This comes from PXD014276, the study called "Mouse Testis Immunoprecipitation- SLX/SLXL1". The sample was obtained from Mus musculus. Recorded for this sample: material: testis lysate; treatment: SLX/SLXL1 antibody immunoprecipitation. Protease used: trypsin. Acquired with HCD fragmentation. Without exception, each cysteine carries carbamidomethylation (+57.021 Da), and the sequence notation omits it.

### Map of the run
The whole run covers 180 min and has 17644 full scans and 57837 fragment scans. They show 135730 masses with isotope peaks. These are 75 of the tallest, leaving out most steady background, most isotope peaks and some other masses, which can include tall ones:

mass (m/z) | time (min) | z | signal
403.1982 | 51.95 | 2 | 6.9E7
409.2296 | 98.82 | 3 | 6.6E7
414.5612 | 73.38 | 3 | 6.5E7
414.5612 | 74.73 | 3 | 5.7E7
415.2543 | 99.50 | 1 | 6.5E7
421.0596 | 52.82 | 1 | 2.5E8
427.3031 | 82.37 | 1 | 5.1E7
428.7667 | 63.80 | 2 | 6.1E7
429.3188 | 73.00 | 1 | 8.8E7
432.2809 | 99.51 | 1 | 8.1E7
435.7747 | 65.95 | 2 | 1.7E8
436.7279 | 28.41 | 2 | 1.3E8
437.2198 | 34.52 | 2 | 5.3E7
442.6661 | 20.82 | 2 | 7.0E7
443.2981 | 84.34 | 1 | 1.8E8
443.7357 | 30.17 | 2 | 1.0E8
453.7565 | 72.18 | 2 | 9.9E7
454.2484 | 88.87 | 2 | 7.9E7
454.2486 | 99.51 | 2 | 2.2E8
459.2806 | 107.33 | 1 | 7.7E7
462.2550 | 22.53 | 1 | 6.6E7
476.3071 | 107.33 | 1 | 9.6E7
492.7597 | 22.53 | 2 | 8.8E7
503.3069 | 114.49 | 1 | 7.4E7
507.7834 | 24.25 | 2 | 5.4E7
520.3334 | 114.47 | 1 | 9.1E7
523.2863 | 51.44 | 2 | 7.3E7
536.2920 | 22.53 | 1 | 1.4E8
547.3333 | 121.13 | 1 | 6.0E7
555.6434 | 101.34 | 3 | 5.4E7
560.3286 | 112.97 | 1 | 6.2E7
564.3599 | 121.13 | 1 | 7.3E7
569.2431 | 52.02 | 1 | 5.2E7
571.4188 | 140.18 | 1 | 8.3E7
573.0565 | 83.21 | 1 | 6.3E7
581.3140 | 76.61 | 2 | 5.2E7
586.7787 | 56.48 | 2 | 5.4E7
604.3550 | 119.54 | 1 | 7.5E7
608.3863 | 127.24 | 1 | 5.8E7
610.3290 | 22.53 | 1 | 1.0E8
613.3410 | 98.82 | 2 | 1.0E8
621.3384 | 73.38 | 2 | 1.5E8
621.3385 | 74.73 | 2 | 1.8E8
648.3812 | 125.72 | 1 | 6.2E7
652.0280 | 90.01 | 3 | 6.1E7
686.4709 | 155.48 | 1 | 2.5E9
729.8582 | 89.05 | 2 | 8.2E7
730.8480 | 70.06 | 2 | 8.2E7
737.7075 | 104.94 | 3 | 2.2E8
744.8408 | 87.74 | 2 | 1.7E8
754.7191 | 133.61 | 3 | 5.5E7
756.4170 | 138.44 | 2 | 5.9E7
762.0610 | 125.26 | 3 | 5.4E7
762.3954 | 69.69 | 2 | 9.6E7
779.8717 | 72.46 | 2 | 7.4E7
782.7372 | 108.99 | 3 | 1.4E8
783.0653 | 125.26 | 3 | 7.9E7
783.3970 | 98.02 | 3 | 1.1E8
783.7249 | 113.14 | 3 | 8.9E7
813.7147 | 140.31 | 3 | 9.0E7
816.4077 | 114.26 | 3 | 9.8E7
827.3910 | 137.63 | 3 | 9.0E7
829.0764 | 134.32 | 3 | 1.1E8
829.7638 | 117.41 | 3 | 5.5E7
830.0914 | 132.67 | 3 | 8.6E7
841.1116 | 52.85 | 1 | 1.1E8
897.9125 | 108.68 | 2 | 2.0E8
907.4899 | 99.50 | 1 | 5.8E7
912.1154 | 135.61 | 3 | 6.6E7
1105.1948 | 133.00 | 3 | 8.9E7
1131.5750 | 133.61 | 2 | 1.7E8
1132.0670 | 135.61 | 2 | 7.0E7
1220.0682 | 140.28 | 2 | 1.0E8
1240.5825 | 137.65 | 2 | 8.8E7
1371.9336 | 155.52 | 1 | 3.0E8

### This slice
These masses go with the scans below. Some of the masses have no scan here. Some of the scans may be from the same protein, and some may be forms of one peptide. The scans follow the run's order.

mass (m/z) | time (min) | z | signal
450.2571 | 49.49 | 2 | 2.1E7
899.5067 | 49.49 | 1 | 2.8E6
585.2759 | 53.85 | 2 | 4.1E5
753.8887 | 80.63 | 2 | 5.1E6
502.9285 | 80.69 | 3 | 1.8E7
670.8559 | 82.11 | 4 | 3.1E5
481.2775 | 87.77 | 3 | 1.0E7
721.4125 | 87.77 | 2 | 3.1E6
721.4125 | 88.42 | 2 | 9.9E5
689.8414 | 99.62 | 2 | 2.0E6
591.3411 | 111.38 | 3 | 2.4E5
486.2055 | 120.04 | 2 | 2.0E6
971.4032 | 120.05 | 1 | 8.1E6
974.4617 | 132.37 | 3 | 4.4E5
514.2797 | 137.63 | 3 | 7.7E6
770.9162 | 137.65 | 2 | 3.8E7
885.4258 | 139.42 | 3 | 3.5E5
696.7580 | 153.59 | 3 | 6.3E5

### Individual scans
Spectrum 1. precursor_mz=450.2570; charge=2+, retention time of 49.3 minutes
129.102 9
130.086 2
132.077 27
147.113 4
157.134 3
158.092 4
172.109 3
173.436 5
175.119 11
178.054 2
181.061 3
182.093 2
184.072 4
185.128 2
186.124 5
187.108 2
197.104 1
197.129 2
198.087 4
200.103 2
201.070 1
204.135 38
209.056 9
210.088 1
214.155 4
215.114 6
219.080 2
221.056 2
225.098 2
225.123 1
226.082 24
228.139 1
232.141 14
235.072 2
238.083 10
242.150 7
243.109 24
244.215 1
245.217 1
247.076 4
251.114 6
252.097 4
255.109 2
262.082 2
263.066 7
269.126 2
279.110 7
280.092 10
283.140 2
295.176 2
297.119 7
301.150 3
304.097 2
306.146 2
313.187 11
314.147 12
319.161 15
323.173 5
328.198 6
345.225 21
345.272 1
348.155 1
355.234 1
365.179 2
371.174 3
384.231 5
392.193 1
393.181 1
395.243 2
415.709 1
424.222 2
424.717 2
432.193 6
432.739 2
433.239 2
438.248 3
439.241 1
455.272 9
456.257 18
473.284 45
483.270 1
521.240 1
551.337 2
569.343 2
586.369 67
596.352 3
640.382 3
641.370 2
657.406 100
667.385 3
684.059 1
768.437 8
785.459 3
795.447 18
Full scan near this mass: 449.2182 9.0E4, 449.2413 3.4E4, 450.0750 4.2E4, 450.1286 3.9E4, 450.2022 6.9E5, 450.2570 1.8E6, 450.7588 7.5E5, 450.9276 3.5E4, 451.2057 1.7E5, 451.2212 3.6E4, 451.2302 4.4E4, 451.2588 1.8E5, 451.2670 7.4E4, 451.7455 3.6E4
Fragment matches:
ion	m/z
AI-CO internal	157.134
y1-NH3	158.092
QA-CO internal	172.109
y1	175.119
AI internal	185.128
QA internal	200.103
IQ-CO internal	214.155
a2	215.114
b2-H2O	225.098
b2-NH3	226.082
y2	232.141
IQ internal	242.150
b2	243.109
b3-NH3	297.119
QAI internal	313.187
b3	314.147
y3-NH3	328.198
y3	345.225
IQI internal	355.234
y4-H2O	455.272
y4-NH3	456.257
y4	473.284
y5-NH3	569.343
y5	586.369
y6-NH3	640.382
y6	657.406
y7-NH3	768.437
y7	785.459
Best hit: NQAIQIGR
Posterior probability: 99%

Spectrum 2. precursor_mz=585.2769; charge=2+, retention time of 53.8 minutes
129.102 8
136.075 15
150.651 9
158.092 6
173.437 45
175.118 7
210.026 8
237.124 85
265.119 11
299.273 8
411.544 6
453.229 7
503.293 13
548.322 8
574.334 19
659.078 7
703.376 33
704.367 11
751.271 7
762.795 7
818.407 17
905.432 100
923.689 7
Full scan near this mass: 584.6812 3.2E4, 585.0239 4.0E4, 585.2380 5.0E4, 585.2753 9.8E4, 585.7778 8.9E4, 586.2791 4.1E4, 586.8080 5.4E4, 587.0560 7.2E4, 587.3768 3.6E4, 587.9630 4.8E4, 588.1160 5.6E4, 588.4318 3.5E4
Fragment matches:
ion	m/z
immonium Y	136.075
y1-NH3	158.092
y1	175.118
a2	237.124
b2	265.119
y8++	453.229
y4	503.293
y5	574.334
y6	703.376
y7	818.407
y8	905.432
Best hit: TYSDEASQLR
Posterior probability: 99%

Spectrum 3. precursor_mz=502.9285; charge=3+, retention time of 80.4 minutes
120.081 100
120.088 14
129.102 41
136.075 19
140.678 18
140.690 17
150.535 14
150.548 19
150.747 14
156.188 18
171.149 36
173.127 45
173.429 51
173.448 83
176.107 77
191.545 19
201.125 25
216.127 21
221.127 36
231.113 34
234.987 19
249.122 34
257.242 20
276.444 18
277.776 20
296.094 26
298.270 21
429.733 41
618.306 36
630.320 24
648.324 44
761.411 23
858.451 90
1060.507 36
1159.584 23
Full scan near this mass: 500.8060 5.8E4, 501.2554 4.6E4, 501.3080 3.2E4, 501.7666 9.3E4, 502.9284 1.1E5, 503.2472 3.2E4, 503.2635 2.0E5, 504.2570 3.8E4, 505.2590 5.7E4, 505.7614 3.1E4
Fragment matches:
ion	m/z
immonium F	120.081
y1-H2O	129.102
TV-CO internal	173.127
TV internal	201.125
a2	221.127
b2-H2O	231.113
b2	249.122
y7++	429.733
y5-H2O	630.320
y5	648.324
y6	761.411
y7	858.451
y9	1060.507
y10	1159.584
Best hit: FTVVSDPLDEEKK
Posterior probability: 99%

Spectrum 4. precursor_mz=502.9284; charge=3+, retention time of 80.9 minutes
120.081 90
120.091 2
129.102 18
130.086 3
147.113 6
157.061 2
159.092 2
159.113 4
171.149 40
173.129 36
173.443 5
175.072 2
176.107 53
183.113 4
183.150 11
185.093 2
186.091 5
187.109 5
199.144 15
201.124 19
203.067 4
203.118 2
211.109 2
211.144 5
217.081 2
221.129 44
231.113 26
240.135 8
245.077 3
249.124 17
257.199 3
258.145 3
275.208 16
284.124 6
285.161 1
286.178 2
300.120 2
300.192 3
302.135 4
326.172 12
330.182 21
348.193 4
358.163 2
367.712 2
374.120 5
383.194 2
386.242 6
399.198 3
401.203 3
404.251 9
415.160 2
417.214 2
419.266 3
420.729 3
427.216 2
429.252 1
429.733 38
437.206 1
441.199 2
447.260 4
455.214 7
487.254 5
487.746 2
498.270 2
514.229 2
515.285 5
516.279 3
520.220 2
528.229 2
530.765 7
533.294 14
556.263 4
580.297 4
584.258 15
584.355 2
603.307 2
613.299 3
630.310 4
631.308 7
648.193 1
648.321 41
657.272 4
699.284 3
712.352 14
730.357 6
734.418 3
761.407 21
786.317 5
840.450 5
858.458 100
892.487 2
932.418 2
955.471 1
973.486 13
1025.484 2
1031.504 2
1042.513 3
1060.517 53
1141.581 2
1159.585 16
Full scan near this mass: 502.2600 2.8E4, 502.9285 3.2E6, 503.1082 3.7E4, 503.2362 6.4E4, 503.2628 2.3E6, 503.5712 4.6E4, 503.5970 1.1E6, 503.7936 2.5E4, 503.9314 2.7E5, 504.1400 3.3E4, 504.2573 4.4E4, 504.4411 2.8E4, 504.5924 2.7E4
The same precursor as scan 3. The peaks in common include scan 3's b2, y5, y6, y7, y7++, y9 and y10.
Fragment matches:
ion	m/z
immonium F	120.081
y1-H2O	129.102
y1-NH3	130.086
y1	147.113
VS-CO internal	159.113
VV-CO internal	171.149
TV-CO internal	173.129
SD-CO internal	175.072
TV-H2O internal	183.113
PL-CO internal	183.150
VS internal	187.109
VV internal	199.144
TV internal	201.124
SD internal	203.067
PL internal	211.144
DE-CO internal	217.081
a2	221.129
b2-H2O	231.113
DE internal	245.077
b2	249.124
y2-H2O	257.199
y4-H2O++	258.145
y2	275.208
VSD-H2O internal	284.124
VVS internal	286.178
SDP internal	300.120
TVV internal	300.192
VSD internal	302.135
DPL internal	326.172
b3-H2O	330.182
b3	348.193
LDE internal	358.163
DEE internal	374.120
y3-H2O	386.242
VVSD internal	401.203
y3	404.251
a4	419.266
y7-H2O++	420.729
b4-H2O	429.252
y7++	429.733
DPLD internal	441.199
b4	447.260
PLDE internal	455.214
y4-H2O	515.285
b5-H2O	516.279
y9++	530.765
y4	533.294
y10++	580.297
PLDEE internal	584.258
y5-H2O	630.310
b6-H2O	631.308
y5	648.321
PLDEEK internal	712.352
y6	761.407
y7-H2O	840.450
y7	858.458
y8-H2O	955.471
y8	973.486
y9-H2O	1042.513
y9	1060.517
y10-H2O	1141.581
y10	1159.585
Best hit: FTVVSDPLDEEKK
Posterior probability: 99%

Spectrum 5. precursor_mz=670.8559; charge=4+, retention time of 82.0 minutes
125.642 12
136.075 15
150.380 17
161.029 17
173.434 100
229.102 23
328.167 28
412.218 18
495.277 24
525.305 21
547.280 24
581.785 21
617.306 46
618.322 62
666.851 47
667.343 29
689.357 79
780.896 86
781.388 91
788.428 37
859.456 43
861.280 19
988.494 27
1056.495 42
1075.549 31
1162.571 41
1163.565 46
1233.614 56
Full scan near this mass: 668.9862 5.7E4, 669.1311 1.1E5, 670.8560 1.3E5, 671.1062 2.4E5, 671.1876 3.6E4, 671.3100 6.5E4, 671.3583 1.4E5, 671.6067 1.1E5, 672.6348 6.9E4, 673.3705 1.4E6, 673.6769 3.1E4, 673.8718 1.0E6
Fragment matches:
ion	m/z
PM internal	229.102
PMV internal	328.167
PEGK internal	412.218
b5	525.305
y4	547.280
y11++	581.785
y12++	617.306
y5	618.322
y13++	666.851
y6	689.357
y15++	780.896
y7	788.428
y8	859.456
y9	988.494
y10	1075.549
y11	1162.571
y11 M+1	1163.565
y12	1233.614
Best hit: LPEGKPVQVATPMVASSEAVAAEKDR
Posterior probability: 90%

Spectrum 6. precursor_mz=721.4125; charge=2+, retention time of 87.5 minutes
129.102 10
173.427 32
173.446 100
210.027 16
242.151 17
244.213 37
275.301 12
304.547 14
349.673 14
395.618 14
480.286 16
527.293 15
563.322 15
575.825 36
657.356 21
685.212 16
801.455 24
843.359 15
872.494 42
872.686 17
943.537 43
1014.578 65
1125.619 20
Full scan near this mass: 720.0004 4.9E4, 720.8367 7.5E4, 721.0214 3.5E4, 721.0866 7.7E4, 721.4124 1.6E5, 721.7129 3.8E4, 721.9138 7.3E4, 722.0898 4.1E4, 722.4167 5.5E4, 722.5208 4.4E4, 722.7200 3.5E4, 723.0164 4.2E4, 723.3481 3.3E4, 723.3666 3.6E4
Fragment matches:
ion	m/z
y1-H2O	129.102
y4	480.286
y7	801.455
y8	872.494
y9	943.537
y10	1014.578
y11-NH3	1125.619
Best hit: VSLQAAAALHGIYK
Posterior probability: 90%

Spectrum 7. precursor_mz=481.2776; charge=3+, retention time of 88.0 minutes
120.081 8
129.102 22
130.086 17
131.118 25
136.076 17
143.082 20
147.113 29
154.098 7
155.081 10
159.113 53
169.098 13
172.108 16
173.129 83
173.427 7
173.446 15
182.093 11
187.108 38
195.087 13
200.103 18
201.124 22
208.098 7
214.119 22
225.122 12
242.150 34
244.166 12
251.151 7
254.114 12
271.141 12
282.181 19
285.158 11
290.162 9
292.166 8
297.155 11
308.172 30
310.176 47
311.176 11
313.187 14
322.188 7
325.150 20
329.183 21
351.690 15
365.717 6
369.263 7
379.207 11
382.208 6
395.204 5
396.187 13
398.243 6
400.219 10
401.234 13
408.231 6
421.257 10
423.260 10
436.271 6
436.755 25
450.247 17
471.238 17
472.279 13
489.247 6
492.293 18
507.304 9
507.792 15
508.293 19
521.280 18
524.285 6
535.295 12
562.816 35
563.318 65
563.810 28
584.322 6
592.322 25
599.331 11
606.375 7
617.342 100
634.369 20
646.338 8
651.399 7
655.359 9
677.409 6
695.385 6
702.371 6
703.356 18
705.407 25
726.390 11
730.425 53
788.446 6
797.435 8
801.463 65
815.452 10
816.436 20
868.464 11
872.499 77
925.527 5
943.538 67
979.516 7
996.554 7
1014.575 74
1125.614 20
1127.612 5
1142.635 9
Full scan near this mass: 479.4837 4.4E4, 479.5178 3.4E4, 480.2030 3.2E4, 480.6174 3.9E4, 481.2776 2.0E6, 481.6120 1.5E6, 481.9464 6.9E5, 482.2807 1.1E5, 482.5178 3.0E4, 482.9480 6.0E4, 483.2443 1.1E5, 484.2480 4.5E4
The same neutral mass as scan 6, in a different charge state. Shared peaks include that scan's y7, y8, y9 and y10.
Fragment matches:
ion	m/z
y1-H2O	129.102
y1-NH3	130.086
immonium Y	136.076
AA internal	143.082
y1	147.113
a2	159.113
b2-H2O	169.098
QA-CO internal	172.108
SL-CO internal	173.129
b2	187.108
HG internal	195.087
QA internal	200.103
SL internal	201.124
AAA internal	214.119
LQ internal	242.150
LH internal	251.151
QAA internal	271.141
b3-H2O	282.181
AAAA internal	285.158
y2-H2O	292.166
LHG internal	308.172
y2	310.176
LQA internal	313.187
ALH internal	322.188
SLQ internal	329.183
y6++	365.717
ALHG internal	379.207
SLQA internal	400.219
y7++	401.234
LHGI internal	421.257
y3	423.260
y8++	436.755
HGIY internal	471.238
y10++	507.792
y10++ M+1	508.293
y5	617.342
y6	730.425
y7	801.463
y8	872.499
y9	943.538
y10	1014.575
y11-NH3	1125.614
y11	1142.635
Best hit: VSLQAAAALHGIYK
Posterior probability: 99%

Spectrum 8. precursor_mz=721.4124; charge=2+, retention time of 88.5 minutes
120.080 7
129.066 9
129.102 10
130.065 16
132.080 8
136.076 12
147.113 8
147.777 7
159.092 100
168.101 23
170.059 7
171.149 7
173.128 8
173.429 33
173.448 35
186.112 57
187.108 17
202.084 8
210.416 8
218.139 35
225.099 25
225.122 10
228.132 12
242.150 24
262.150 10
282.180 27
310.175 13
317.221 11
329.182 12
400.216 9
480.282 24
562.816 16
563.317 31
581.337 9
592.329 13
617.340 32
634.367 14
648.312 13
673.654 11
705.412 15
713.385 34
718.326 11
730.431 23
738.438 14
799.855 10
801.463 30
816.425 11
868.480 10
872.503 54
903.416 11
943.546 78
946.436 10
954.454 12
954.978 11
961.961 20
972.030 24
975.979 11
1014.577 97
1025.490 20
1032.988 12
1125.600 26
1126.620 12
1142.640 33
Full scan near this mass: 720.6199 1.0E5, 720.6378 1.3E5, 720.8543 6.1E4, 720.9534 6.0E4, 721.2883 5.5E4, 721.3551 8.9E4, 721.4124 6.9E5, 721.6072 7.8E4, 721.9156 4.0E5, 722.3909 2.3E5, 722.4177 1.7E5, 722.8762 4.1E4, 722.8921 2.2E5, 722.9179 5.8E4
The same precursor as scan 6. Shared peaks include scan 6's y4, y7, y8, y9 and y10.
Fragment matches:
ion	m/z
y1-H2O	129.102
immonium Y	136.076
y1	147.113
b2	187.108
LQ internal	242.150
b3-H2O	282.180
y2	310.175
SLQ internal	329.182
y4	480.282
y11-NH3++	563.317
y5	617.340
y6	730.431
y7	801.463
y8	872.503
y9	943.546
y10	1014.577
y11-NH3	1125.600
y11	1142.640
Best hit: VSLQAAAALHGIYK
Posterior probability: 99%

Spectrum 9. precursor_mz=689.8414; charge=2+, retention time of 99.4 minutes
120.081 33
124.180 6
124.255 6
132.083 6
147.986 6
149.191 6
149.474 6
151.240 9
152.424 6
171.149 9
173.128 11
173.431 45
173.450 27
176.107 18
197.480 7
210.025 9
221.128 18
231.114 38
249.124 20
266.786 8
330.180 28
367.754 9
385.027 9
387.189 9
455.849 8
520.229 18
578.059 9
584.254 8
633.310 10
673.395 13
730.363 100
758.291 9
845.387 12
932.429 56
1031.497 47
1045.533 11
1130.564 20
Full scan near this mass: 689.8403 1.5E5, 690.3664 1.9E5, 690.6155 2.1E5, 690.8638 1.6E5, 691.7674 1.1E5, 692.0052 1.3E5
Against scan 4, this peptide measures about 128.10 Da lighter. The peaks in common include that scan's b2. Moved by the same mass: that scan's y5 to 520.229 (y4 here), y6 to 633.310 (y5 here), y7 to 730.363 (y6 here), y8 to 845.387 (y7 here), y9 to 932.429 (y8 here).
Fragment matches:
ion	m/z
immonium F	120.081
a2	221.128
b2-H2O	231.114
b2	249.124
b3-H2O	330.180
y3-H2O	387.189
y4	520.229
y5	633.310
y6	730.363
y7	845.387
y8	932.429
y9	1031.497
y10	1130.564
Best hit: FTVVSDPLDEEK
Posterior probability: 99%

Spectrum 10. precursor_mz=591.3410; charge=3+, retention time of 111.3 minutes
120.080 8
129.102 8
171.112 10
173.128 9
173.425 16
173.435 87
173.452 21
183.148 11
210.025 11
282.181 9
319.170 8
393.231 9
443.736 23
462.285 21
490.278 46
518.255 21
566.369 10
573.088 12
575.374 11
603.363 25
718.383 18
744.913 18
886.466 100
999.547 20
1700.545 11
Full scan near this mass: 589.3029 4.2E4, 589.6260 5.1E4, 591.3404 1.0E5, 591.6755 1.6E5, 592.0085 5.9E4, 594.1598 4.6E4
Fragment matches:
ion	m/z
y1-H2O	129.102
b2	171.112
PLA internal	282.181
y10++	443.736
PLAAH internal	490.278
y6	518.255
PLAAHL internal	603.363
y8	718.383
y16++	744.913
y10	886.466
y11	999.547
Best hit: LGLPLAAHLPASLGGEGAK
Posterior probability: 90%

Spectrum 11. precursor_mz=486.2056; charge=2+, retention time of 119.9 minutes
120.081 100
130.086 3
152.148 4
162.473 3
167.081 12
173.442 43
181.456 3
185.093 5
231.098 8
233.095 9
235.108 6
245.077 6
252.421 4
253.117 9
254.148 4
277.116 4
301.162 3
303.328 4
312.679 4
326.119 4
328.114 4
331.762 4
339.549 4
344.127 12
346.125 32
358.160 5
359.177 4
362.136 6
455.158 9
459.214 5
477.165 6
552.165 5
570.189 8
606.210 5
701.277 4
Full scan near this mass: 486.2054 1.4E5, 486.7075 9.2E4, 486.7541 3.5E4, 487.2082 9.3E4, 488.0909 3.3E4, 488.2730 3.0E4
Fragment matches:
ion	m/z
immonium F	120.081
TE internal	231.098
a2	233.095
y2-H2O	235.108
ED internal	245.077
y2	253.117
TED-H2O internal	328.114
b3-H2O	344.127
TED internal	346.125
EDL internal	358.160
b3	362.136
MTED internal	477.165
b5	606.210
b6-H2O	701.277
Best hit: EMTEDLFS
Posterior probability: 90%

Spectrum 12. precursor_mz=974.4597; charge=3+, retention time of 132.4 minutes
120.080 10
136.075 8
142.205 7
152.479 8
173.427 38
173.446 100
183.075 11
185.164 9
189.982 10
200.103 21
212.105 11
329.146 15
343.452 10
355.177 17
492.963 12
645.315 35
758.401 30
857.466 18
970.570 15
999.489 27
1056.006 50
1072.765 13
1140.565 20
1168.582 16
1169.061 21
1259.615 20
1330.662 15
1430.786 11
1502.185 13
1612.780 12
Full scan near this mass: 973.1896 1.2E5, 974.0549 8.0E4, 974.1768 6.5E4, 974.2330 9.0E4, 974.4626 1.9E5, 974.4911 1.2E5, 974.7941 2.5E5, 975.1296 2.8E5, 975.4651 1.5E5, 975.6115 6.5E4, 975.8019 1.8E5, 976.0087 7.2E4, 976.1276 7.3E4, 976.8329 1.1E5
Fragment matches:
ion	m/z
b2-NH3	183.075
b2	200.103
PN internal	212.105
b3	329.146
APW internal	355.177
y5	645.315
y6	758.401
y7	857.466
y19++	1056.006
y22++	1168.582
y10	1259.615
y11	1330.662
y14	1612.780
Best hit: AQEADAGPAPWASGPNAACELVLTTMHR
Posterior probability: 90%

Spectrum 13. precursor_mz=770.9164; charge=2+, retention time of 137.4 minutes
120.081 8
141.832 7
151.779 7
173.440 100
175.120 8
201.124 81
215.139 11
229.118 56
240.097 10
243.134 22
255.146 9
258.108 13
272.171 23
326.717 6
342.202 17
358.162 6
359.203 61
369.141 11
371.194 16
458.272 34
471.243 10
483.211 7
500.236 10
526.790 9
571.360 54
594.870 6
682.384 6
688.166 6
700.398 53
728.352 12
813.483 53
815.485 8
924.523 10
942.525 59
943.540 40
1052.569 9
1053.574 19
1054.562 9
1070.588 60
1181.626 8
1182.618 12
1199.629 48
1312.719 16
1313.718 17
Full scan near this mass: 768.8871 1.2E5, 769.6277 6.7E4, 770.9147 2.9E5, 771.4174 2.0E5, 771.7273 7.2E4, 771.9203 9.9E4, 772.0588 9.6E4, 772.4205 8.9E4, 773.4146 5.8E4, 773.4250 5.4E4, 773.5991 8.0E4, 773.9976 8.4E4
Fragment matches:
ion	m/z
y1	175.120
a2	201.124
LE-CO internal	215.139
b2	229.118
EQ-H2O internal	240.097
LE internal	243.134
y2-NH3	255.146
EQ internal	258.108
y2	272.171
b3	342.202
y3	359.203
LEQ internal	371.194
y4	458.272
b4	471.243
LEQE internal	500.236
y9-H2O++	526.790
y5	571.360
y6-H2O	682.384
y6	700.398
b6	728.352
y7	813.483
y8-H2O	924.523
y8	942.525
y9-H2O	1052.569
y9	1070.588
y10-H2O	1181.626
b10	1182.618
y10	1199.629
y11	1312.719
y11 M+1	1313.718
Best hit: DILEQELEIVSPR
Posterior probability: 99%

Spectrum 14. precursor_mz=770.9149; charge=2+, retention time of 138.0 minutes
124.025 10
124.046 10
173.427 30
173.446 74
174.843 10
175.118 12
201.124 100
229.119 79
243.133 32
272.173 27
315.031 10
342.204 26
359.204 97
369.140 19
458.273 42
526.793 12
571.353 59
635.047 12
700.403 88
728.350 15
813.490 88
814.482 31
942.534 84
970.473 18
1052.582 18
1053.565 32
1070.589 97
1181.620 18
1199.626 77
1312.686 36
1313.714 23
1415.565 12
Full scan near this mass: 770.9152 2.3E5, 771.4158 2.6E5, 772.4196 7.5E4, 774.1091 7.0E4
The same precursor as scan 13. Shared peaks include that scan's y3, y4, y5, y6, y7, y8, y9 and y10.
Fragment matches:
ion	m/z
y1	175.118
a2	201.124
b2	229.119
LE internal	243.133
y2	272.173
b3	342.204
y3	359.204
y4	458.273
y9-H2O++	526.793
y5	571.353
y6	700.403
b6	728.350
y7	813.490
y8	942.534
b8	970.473
y9-H2O	1052.582
y9-NH3	1053.565
y9	1070.589
y10-H2O	1181.620
y10	1199.626
Best hit: DILEQELEIVSPR
Posterior probability: 99%

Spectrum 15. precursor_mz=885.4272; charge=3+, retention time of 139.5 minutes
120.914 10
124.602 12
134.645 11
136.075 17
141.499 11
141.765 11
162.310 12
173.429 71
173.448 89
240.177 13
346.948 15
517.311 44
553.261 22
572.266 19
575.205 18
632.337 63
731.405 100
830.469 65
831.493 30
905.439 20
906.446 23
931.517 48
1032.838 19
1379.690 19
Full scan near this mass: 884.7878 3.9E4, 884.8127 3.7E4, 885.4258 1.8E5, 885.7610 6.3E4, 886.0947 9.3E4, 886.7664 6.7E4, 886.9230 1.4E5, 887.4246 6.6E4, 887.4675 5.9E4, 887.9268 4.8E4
Fragment matches:
ion	m/z
immonium Y	136.075
y5	517.311
y6	632.337
y7	731.405
y8	830.469
b9	905.439
y9	931.517
Best hit: YGISNLDAAIEGASDDMTVVDAASLR
Posterior probability: 60%

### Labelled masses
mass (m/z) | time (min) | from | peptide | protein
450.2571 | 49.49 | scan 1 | NQAIQIGR | Rpgrip1
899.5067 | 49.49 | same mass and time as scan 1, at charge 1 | NQAIQIGR | Rpgrip1
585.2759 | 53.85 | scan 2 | TYSDEASQLR | Rab11fip5
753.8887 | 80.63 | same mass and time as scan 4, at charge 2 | FTVVSDPLDEEKK | Rpgrip1
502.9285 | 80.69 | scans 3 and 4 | FTVVSDPLDEEKK | Rpgrip1
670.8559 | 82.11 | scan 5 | LPEGKPVQVATPMVASSEAVAAEKDR | Rab11fip5
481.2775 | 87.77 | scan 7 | VSLQAAAALHGIYK | Rpgrip1
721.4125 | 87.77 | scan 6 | VSLQAAAALHGIYK | Rpgrip1
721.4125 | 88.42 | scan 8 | VSLQAAAALHGIYK | Rpgrip1
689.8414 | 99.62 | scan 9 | FTVVSDPLDEEK | Rpgrip1
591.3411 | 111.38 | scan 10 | LGLPLAAHLPASLGGEGAK | Adad1
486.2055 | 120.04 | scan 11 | EMTEDLFS | Rpgrip1
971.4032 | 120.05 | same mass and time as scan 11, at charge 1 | EMTEDLFS | Rpgrip1
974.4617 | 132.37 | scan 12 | AQEADAGPAPWASGPNAACELVLTTMHR | Rab11fip5
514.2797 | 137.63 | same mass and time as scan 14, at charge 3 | DILEQELEIVSPR | Rpgrip1
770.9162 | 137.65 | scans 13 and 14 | DILEQELEIVSPR | Rpgrip1
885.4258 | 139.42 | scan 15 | YGISNLDAAIEGASDDMTVVDAASLR (uncertain) | Mff, if the peptide is right
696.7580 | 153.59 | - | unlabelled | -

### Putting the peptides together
- Scans 1, 3, 4, 6, 7, 8, 9, 11, 13 and 14: 6 peptides of X-linked retinitis pigmentosa GTPase regulator-interacting protein 1 (Rpgrip1, Q9EPQ2). These scans cover residues 1254-1266, 1287-1307 and 1310-1331 of its 1331 residues.
- Scans 2, 5 and 12: 3 peptides of Rab11 family-interacting protein 5 (Rab11fip5, Q8R361). These scans cover residues 88-115, 305-314 and 424-449 of its 645 residues.